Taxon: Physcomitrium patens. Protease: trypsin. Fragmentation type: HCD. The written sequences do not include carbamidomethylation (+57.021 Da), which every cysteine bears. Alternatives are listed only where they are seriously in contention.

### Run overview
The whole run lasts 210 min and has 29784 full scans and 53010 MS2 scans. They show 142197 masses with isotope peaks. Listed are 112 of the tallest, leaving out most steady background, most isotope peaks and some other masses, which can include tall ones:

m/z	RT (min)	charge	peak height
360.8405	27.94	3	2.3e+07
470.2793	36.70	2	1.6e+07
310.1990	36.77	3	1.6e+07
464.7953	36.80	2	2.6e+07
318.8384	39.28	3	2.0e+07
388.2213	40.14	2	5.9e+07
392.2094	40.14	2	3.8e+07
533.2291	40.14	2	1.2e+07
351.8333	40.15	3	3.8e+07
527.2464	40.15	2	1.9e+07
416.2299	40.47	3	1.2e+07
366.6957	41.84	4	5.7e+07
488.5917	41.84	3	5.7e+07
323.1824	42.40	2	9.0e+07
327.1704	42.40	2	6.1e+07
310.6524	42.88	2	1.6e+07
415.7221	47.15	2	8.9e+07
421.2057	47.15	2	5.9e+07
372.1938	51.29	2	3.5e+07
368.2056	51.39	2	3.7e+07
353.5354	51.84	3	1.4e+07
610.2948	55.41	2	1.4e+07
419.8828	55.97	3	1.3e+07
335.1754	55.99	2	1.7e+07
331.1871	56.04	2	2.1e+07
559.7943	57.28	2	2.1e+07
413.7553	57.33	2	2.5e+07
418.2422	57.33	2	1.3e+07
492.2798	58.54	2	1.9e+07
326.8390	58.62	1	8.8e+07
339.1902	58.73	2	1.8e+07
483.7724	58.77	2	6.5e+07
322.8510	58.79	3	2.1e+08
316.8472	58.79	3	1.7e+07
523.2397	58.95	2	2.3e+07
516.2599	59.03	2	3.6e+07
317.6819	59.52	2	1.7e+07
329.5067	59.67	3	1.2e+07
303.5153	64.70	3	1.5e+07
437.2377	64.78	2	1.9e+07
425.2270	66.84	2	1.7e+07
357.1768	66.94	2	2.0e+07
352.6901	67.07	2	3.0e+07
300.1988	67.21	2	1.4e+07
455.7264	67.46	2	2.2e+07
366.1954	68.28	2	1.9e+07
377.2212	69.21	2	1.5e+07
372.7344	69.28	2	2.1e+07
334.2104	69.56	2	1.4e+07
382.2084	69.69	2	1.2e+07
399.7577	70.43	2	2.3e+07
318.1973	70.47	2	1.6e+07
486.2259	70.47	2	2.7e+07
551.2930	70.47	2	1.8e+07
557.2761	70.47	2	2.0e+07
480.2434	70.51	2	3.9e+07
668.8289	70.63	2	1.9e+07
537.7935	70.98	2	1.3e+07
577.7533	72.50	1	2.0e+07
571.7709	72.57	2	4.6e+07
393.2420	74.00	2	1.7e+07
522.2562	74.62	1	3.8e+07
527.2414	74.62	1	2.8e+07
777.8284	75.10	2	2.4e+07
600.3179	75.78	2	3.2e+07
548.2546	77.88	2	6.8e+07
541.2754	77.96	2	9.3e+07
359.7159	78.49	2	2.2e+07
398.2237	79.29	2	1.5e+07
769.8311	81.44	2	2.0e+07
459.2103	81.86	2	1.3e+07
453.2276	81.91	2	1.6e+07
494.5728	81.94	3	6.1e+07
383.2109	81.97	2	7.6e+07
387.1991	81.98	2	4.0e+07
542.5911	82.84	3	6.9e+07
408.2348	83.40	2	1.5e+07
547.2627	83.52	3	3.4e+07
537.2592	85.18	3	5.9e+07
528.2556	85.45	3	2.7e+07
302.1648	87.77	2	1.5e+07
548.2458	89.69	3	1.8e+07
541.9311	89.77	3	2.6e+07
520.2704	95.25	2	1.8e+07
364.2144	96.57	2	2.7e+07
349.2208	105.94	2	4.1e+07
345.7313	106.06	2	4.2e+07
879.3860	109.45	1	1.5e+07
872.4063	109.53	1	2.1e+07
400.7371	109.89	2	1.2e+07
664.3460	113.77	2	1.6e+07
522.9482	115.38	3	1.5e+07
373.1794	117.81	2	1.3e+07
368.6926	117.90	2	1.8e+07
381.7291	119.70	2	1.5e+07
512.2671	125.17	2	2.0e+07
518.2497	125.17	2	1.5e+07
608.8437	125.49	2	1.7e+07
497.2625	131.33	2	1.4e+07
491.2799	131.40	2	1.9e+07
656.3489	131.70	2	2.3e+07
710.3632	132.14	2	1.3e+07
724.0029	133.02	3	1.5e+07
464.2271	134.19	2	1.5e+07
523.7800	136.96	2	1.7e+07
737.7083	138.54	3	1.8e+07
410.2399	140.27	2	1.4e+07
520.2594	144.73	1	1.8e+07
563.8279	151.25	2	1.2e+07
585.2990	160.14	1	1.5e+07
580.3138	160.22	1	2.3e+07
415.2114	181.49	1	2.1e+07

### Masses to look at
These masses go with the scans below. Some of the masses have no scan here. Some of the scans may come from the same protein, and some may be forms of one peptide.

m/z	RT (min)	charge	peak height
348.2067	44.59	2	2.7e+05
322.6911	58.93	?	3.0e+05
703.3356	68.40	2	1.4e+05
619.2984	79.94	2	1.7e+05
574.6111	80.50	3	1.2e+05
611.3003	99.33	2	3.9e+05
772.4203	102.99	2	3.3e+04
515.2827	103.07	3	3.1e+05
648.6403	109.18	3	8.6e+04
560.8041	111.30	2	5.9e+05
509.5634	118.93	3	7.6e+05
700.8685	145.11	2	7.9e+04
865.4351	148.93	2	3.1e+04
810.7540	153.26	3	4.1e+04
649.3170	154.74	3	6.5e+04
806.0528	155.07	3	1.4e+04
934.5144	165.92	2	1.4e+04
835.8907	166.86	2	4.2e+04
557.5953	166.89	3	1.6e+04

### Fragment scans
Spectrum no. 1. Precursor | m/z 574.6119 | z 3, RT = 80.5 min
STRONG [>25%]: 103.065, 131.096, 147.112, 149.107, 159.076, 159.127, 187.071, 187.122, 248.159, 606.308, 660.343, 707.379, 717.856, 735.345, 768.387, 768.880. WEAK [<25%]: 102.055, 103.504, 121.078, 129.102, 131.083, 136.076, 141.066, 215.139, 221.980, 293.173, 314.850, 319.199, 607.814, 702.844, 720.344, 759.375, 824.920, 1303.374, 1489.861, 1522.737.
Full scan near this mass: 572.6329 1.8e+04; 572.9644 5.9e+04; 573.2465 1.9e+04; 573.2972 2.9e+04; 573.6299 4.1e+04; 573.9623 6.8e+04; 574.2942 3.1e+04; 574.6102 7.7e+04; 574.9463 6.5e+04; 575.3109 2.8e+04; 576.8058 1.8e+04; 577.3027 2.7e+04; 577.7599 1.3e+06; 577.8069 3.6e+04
Rank 1: DATDDRVTIESAEATK
Assignment confidence: 99%
Fragment matches: 147.112 y_1 +K | 248.159 y_2 +T | 319.199 y_3 +A | 606.308 y_6 +SAE | 735.345 y_7 +E | 660.343 y_12²⁺ | 717.856 y_13²⁺ +D | 768.387 y_14²⁺ +T | 187.071 b_2 +DA | 129.102 y_1-H2O | 759.375 y_14-H2O²⁺ | 159.076 a_2 | 215.139 int(TI) | 102.055 Imm-E

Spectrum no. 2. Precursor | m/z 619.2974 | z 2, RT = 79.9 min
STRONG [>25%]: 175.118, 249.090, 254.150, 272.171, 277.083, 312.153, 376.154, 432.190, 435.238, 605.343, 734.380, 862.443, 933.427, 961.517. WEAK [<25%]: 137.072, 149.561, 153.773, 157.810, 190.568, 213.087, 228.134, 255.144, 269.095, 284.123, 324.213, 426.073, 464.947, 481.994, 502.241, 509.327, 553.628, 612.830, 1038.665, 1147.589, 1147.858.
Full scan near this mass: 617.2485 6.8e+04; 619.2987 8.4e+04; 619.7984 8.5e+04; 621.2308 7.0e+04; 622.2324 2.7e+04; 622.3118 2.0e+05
Rank 1: M(+15.99)EVQEGIYPR
Assignment confidence: 99%
Fragment matches: 175.118 y_1 +R | 272.171 y_2 +P | 435.238 y_3 +Y | 605.343 y_5 +GI | 734.380 y_6 +E | 862.443 y_7 +Q | 961.517 y_8 +V | 277.083 b_2 +M(+15.99)E | 376.154 b_3 +V | 255.144 y_2-NH3 | 213.087 b_2-CH4SO | 312.153 b_3-CH4SO | 249.090 a_2 | 228.134 int(VQ)

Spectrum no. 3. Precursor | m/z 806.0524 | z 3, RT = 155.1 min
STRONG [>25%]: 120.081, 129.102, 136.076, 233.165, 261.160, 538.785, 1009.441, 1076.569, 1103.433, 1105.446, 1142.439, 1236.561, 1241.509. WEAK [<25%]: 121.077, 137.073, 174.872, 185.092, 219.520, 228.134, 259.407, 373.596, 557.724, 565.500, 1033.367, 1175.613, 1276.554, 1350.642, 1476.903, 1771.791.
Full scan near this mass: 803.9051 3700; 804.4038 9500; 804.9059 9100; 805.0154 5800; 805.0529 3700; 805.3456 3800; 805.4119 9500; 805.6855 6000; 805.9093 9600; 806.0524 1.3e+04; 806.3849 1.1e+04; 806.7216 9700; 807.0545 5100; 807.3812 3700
Rank 1: M(+15.99)DSHIYTDYVVPPSYDSLLGK
Assignment confidence: 60%
Not ruled out: something unlisted (40%)
Fragment matches: 1076.569 y_10 | 538.785 y_10²⁺ | 1175.613 y_11 +V | 1142.439 b_9 | 1241.509 b_10 +V | 129.102 y_1-H2O | 136.076 Imm-Y

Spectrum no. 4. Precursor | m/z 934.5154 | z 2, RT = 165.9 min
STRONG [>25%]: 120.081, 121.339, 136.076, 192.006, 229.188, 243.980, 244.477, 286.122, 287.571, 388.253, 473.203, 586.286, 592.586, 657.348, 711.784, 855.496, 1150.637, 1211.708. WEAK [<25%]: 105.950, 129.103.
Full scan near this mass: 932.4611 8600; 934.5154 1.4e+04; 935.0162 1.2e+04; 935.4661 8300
Rank 1: (-17.03)-QVFDLAVEKPEQILQK
Assignment confidence: 90%
Fragment matches: 388.253 y_3 +LQK | 855.496 y_7 | 1211.708 y_10 +VEK | 473.203 b_4 | 586.286 b_5 +L | 129.103 y_1-H2O | 120.081 Imm-F

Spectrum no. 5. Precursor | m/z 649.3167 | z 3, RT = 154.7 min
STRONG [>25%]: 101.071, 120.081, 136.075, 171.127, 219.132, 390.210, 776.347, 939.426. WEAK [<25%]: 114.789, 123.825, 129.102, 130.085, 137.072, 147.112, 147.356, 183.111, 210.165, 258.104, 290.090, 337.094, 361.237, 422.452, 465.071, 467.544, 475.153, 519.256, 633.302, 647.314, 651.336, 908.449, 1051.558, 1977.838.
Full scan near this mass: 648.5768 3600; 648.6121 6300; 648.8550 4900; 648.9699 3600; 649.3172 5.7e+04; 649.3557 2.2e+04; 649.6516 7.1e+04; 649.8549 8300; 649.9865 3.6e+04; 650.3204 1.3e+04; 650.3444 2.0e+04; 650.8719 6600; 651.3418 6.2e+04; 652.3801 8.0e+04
Rank 1: FKDIFQEVYEQEGWK
Assignment confidence: 99%
Fragment matches: 147.112 y_1 +K | 390.210 y_3 +GW | 519.256 y_4 +E | 647.314 y_5 +Q | 776.347 y_6 +E | 939.426 y_7 +Y | 908.449 b_7 | 129.102 y_1-H2O | 130.085 y_1-NH3 | 101.071 Imm-Q | 120.081 Imm-F | 136.075 Imm-Y

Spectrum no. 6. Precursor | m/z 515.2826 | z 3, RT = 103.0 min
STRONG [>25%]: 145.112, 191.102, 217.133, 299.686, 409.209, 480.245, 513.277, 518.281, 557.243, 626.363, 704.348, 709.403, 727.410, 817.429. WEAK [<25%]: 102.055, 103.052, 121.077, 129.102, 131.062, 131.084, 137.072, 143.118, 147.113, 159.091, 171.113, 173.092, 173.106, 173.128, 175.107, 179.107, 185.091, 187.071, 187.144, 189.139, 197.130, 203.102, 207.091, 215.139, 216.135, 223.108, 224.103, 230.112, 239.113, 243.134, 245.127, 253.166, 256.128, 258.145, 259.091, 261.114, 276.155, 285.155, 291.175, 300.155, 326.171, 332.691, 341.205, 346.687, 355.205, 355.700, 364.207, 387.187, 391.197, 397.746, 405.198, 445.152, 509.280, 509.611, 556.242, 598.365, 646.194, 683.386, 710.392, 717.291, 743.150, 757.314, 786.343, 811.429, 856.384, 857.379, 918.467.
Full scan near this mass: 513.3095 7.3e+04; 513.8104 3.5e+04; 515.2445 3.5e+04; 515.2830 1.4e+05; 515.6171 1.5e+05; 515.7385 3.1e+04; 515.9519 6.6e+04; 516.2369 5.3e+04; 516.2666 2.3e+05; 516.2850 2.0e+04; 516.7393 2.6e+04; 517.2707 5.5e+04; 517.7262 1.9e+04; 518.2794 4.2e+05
Rank 1: IRENLTLGEIEEK
Assignment confidence: 99%
Fragment matches: 147.113 y_1 +K | 276.155 y_2 +E | 405.198 y_3 +E | 203.102 y_3²⁺ | 518.281 y_4 +I | 704.348 y_6 +GE | 817.429 y_7 +L | 513.277 b_4 | 626.363 b_5 +L | 727.410 b_6 +T | 364.207 b_6²⁺ | 129.102 y_1-H2O | 258.145 y_2-H2O | 387.187 y_3-H2O | 253.166 b_2-NH3 | 709.403 b_6-H2O | 355.205 b_6-H2O²⁺ | 598.365 a_5 | 509.280 parent-H2O³⁺ | 509.611 parent-NH3³⁺ | 300.155 int(LGE) | 102.055 Imm-E

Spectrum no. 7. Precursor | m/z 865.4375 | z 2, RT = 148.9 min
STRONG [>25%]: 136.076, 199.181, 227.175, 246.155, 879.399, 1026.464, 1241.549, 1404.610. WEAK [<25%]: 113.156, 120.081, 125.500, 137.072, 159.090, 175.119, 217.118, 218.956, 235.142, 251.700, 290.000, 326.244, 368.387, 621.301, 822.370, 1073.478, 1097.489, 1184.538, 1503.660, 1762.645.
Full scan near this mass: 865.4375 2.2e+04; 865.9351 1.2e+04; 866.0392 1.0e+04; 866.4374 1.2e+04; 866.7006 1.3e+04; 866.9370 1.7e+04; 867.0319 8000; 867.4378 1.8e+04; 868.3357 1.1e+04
Rank 1: ILVYGSAFGGEFQDAR
Assignment confidence: 90%
Fragment matches: 175.119 y_1 +R | 246.155 y_2 +A | 822.370 y_7 | 879.399 y_8 +G | 1026.464 y_9 +F | 1097.489 y_10 +A | 1184.538 y_11 +S | 1241.549 y_12 +G | 1404.610 y_13 +Y | 1503.660 y_14 +V | 227.175 b_2 +IL | 326.244 b_3 +V | 199.181 a_2 | 120.081 Imm-F | 136.076 Imm-Y

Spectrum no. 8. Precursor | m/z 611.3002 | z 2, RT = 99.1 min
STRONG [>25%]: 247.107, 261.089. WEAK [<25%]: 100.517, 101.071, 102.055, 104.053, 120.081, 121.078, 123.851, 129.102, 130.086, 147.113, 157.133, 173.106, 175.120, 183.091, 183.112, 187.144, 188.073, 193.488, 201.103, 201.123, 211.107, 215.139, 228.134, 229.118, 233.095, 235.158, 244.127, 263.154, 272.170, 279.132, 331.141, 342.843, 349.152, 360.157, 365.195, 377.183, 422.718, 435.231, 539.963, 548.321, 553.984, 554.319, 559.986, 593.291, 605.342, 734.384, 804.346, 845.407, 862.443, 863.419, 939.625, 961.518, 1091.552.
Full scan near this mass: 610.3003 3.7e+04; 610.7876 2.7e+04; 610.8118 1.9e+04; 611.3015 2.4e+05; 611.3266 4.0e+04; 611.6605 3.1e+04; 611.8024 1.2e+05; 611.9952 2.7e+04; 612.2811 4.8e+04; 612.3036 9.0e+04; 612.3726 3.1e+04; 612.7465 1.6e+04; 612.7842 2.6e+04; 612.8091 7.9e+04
Compared with scan 2, this peptide measures about 15.99 Da lighter. The peaks in common include scan 2's y_1, y_2, y_3, y_5, y_6, y_7 and y_8. Shifted by that mass: that scan's b_2 to 261.089, b_3 to 360.157.
Rank 1: MEVQEGIYPR
Assignment confidence: 99%
Fragment matches: 175.120 y_1 +R | 272.170 y_2 +P | 435.231 y_3 +Y | 548.321 y_4 +I | 605.342 y_5 +G | 734.384 y_6 +E | 862.443 y_7 +Q | 961.518 y_8 +V | 261.089 b_2 +ME | 360.157 b_3 +V | 845.407 y_7-NH3 | 422.718 y_7-H2O²⁺ | 233.095 a_2 | 101.071 Imm-Q | 102.055 Imm-E | 104.053 Imm-M

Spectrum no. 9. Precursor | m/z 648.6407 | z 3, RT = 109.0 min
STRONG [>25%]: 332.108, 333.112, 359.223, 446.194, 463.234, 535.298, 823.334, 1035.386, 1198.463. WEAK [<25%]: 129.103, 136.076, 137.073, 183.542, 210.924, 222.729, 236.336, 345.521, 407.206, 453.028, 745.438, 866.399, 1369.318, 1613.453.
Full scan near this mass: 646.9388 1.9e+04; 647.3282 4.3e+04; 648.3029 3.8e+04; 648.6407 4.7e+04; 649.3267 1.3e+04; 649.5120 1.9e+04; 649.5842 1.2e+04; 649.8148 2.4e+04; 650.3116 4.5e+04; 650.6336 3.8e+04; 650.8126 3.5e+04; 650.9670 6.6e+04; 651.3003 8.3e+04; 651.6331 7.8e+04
Rank 1: IHVANPIVEM(+15.99)DGDEMTR at M+1
Assignment confidence: 80%
Not ruled out: something unlisted (20%)
Fragment matches: 407.206 y_3 +MTR | 823.334 y_7 | 1198.463 y_10 +VEM(+15.99) | 535.298 b_5 | 745.438 b_7 +PI

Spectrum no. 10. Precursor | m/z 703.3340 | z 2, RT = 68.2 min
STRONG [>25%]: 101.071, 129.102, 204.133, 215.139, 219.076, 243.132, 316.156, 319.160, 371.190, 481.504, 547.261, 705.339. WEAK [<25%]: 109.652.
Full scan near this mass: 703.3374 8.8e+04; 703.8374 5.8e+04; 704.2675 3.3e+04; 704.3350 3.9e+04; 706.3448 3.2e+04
Rank 1: LEQACVGTVEN(+0.98)GK
Assignment confidence: 99%
Fragment matches: 204.133 y_2 +GK | 319.160 y_3 +N(+0.98) | 547.261 y_5 +VE | 705.339 y_7 +GT | 243.132 b_2 +LE | 371.190 b_3 +Q | 129.102 y_1-H2O | 215.139 a_2 | 101.071 Imm-Q

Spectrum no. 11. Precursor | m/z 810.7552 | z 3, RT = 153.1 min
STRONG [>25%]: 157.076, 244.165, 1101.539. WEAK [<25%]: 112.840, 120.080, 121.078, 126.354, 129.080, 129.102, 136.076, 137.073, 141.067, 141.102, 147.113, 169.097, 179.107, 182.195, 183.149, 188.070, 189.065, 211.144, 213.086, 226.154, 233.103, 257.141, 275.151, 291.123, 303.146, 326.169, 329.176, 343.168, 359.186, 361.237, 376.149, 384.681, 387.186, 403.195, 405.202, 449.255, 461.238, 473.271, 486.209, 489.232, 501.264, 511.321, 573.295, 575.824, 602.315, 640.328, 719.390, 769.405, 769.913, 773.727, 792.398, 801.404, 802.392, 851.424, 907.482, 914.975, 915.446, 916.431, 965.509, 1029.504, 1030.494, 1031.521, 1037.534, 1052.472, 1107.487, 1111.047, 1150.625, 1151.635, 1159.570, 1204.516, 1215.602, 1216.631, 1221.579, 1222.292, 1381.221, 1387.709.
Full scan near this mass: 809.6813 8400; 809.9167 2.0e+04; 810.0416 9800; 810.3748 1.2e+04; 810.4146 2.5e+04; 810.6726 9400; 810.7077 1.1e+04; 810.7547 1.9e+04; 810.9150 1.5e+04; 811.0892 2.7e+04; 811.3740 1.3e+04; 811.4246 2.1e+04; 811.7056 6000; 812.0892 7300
Rank 1: LPDYILDYEGTPGKDEIPAVPK
Assignment confidence: 90%
Fragment matches: 147.113 y_1 +K | 244.165 y_2 +P | 511.321 y_5 +PAV | 575.824 y_11²⁺ | 719.390 y_14²⁺ +EGT | 914.975 y_17²⁺ +LDY | 211.144 b_2 +LP | 326.169 b_3 +D | 489.232 b_4 +Y | 602.315 b_5 +I | 129.102 y_1-H2O | 226.154 y_2-H2O | 792.398 y_15-NH3²⁺ | 1101.539 y_20-H2O²⁺ | 183.149 a_2 | 461.238 a_4 | 376.149 int(PDY) | 640.328 int(PGKDEI) | 136.076 Imm-Y

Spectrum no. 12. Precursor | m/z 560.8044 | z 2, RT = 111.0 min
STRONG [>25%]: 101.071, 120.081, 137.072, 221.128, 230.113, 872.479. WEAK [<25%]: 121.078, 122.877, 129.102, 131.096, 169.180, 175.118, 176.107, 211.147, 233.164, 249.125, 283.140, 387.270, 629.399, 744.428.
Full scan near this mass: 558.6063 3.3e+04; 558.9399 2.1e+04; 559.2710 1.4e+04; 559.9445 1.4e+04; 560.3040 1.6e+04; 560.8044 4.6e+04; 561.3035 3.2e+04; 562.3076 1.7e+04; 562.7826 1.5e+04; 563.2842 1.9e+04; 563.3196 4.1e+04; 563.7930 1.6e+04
Rank 1: FTQDEIVLR
Assignment confidence: 99%
Fragment matches: 175.118 y_1 +R | 387.270 y_3 +VL | 629.399 y_5 +EI | 744.428 y_6 +D | 872.479 y_7 +Q | 249.125 b_2 +FT | 221.128 a_2 | 230.113 int(TQ) | 101.071 Imm-Q | 120.081 Imm-F

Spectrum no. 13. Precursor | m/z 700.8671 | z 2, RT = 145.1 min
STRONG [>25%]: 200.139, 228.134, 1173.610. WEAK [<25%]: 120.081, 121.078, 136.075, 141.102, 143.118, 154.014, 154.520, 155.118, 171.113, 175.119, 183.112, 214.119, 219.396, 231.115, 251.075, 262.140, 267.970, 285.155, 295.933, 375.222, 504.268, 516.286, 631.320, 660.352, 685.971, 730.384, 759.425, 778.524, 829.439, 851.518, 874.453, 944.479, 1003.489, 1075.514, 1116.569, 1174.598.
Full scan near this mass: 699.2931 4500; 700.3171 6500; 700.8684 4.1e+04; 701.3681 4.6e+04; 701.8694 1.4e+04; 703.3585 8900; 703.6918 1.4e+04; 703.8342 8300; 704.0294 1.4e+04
Rank 1: NIGLEDVGVELDK
Assignment confidence: 99%
Fragment matches: 262.140 y_2 +DK | 375.222 y_3 +L | 504.268 y_4 +E | 660.352 y_6 +GV | 759.425 y_7 +V | 874.453 y_8 +D | 1003.489 y_9 +E | 1116.569 y_10 +L | 1173.610 y_11 +G | 228.134 b_2 +NI | 285.155 b_3 +G | 200.139 a_2 | 143.118 int(IG-CO) | 171.113 int(IG)
Likely co-fragmented peptide: GGVIMDVVDAAQAR (2+, m/z 701.36): 175.119 y_1 | 214.119 b_3 | 516.286 y_5 | 730.384 y_7 | 944.479 y_9 | 1075.514 y_10

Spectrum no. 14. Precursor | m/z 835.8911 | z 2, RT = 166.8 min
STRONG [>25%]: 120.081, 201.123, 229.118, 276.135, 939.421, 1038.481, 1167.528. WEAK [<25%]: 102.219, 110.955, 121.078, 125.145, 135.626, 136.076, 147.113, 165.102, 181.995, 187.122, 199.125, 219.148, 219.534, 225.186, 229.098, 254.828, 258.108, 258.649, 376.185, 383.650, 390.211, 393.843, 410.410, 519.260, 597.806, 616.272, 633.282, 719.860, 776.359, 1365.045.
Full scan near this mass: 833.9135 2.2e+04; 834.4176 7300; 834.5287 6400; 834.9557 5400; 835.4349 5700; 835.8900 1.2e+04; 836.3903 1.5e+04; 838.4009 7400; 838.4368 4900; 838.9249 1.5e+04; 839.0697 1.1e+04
Relative to scan 5, this peptide measures about 275.16 Da lighter. Shared peaks include scan 5's y_1, y_3, y_4, y_6 and y_7. Moved by the same mass: that scan's b_7 to 633.282 (b_5 here).
Rank 1: DIFQEVYEQEGWK
Assignment confidence: 99%
Fragment matches: 147.113 y_1 +K | 390.211 y_3 +GW | 519.260 y_4 +E | 776.359 y_6 +EQ | 939.421 y_7 +Y | 1038.481 y_8 +V | 1167.528 y_9 +E | 229.118 b_2 +DI | 376.185 b_3 +F | 633.282 b_5 +QE | 616.272 b_5-NH3 | 201.123 a_2 | 258.108 int(QE) | 276.135 int(FQ) | 120.081 Imm-F | 136.076 Imm-Y

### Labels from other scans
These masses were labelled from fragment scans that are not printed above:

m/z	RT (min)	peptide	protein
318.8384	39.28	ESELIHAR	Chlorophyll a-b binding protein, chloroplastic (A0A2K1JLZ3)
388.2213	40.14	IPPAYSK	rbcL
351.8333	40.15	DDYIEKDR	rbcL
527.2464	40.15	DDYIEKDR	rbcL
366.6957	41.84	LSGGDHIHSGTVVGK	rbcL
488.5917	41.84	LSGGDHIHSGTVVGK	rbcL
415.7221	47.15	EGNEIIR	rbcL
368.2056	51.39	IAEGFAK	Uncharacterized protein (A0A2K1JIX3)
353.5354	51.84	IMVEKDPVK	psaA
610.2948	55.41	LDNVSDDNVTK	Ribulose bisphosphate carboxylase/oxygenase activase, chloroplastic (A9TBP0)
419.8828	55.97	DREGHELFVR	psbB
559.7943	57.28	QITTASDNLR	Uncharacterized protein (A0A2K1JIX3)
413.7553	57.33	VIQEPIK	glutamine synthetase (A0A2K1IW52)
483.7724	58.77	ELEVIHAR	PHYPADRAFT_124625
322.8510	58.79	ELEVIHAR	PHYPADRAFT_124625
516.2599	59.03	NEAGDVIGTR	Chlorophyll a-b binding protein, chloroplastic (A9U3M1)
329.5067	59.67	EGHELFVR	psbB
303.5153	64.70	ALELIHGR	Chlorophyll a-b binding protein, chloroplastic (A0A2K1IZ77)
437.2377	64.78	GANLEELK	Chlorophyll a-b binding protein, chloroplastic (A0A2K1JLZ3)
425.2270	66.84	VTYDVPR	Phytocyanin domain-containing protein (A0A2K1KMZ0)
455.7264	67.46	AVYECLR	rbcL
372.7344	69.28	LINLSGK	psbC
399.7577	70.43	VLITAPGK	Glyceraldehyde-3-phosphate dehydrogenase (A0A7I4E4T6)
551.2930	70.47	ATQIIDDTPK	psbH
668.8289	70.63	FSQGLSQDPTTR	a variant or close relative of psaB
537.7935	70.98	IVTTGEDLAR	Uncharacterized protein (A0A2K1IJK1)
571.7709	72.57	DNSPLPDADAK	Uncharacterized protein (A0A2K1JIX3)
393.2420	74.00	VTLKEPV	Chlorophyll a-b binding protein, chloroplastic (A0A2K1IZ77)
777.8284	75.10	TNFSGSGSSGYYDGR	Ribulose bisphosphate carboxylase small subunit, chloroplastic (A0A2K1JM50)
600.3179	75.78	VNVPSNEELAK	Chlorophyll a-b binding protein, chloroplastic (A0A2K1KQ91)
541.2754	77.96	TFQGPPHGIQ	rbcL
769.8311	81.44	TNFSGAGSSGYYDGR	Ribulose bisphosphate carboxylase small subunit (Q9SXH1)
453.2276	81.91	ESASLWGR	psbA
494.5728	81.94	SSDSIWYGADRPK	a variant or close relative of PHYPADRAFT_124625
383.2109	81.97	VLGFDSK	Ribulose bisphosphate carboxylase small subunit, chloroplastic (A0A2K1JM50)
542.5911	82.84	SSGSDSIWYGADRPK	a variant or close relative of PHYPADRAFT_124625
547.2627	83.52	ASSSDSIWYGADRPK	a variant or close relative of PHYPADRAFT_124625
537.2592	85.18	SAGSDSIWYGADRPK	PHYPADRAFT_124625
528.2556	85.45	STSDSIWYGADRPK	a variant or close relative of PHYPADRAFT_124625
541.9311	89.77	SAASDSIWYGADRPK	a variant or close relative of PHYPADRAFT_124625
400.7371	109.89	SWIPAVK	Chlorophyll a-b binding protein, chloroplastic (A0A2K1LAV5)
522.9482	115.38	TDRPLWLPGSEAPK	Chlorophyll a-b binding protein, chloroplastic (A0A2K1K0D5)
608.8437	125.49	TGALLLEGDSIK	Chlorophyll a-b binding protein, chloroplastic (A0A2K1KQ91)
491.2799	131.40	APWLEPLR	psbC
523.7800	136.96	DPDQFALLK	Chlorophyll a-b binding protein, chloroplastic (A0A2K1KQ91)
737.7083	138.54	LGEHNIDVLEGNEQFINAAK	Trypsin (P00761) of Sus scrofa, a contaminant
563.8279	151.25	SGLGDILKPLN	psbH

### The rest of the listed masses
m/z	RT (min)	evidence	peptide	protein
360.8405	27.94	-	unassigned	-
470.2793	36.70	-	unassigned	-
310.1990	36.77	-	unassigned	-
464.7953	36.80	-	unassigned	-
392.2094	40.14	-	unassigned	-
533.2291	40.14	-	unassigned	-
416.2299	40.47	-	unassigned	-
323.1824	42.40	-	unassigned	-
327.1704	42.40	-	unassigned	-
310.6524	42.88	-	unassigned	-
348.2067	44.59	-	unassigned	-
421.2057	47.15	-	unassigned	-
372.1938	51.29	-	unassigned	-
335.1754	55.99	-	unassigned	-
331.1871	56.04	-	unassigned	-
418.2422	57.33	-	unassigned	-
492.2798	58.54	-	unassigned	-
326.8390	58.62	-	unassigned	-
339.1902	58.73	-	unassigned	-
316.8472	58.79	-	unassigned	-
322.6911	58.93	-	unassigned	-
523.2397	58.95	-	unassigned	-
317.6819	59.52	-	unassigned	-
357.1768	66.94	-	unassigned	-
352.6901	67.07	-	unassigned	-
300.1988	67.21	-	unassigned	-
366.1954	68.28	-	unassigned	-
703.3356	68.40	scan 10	LEQACVGTVEN(+0.98)GK	Isocitrate dehydrogenase [NADP] (A9TJK1)
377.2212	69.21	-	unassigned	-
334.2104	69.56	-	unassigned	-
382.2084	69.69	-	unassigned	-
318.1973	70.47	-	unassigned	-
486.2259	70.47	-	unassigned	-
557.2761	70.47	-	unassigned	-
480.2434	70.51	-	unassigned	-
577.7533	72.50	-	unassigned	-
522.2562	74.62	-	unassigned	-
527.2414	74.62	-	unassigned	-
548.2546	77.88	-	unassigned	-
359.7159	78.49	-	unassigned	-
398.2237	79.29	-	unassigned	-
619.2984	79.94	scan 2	M(+15.99)EVQEGIYPR	ycf4
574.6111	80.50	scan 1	DATDDRVTIESAEATK	Isocitrate dehydrogenase [NADP] (A9TJK1)
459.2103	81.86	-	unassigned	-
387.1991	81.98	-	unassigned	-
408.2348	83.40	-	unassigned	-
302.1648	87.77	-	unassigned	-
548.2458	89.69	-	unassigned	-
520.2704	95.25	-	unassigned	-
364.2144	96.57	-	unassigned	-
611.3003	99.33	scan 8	MEVQEGIYPR	ycf4
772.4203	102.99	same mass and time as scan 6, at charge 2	IRENLTLGEIEEK	ycf4
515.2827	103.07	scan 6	IRENLTLGEIEEK	ycf4
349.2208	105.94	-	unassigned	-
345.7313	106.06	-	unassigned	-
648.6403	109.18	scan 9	IHVANPIVEM(+15.99)DGDEMTR at M+1 (uncertain)	Isocitrate dehydrogenase [NADP] (A9TJK1), if the peptide is right
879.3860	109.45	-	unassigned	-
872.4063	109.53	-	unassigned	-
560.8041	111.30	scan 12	FTQDEIVLR	Biotin carboxylase (A0A2K1IFI4)
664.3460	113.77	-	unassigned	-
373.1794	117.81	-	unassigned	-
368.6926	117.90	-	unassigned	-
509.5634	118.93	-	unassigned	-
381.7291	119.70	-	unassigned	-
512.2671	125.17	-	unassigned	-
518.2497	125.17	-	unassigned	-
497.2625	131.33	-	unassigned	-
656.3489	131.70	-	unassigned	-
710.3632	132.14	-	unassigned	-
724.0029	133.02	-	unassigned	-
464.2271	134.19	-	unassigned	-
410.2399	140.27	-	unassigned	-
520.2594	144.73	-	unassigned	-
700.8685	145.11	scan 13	NIGLEDVGVELDK	Glutathione reductase (A9STA0)
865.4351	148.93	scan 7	ILVYGSAFGGEFQDAR	Glutathione reductase (A9STA0)
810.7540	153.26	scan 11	LPDYILDYEGTPGKDEIPAVPK	Diacylglycerol kinase (A0A2K1KTW9)
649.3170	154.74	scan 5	FKDIFQEVYEQEGWK	Isocitrate dehydrogenase [NADP] (A9TJK1)
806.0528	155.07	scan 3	M(+15.99)DSHIYTDYVVPPSYDSLLGK (uncertain)	Biotin carboxylase (A0A2K1IFI4), if the peptide is right
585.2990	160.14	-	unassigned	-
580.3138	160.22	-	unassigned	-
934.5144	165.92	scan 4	(-17.03)-QVFDLAVEKPEQILQK	Diacylglycerol kinase (A0A2K1KTW9)
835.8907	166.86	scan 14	DIFQEVYEQEGWK	Isocitrate dehydrogenase [NADP] (A9TJK1)
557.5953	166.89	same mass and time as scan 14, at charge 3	DIFQEVYEQEGWK	Isocitrate dehydrogenase [NADP] (A9TJK1)
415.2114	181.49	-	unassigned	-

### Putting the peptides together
- Scans 1, 5, 10 and 14: 4 peptides of Isocitrate dehydrogenase [NADP] (LOC112287777, A9TJK1). These scans cover residues 52-67, 225-239 and 362-374 of its 411 residues. Scan 9 may belong here too.
- Scans 2, 6 and 8: 2 peptides of Photosystem I assembly protein Ycf4 (ycf4, Q6YXR4). These scans cover residues 130-139 and 157-169 of its 184 residues.
- Scans 4 and 11: 2 peptides of Diacylglycerol kinase (LOC112280205, A0A2K1KTW9). These scans cover residues 19-40 and 71-86 of its 475 residues.
- Scans 7 and 13: 2 peptides of Glutathione reductase (LOC112282001, A9STA0). These scans cover residues 83-98 and 304-316 of its 498 residues.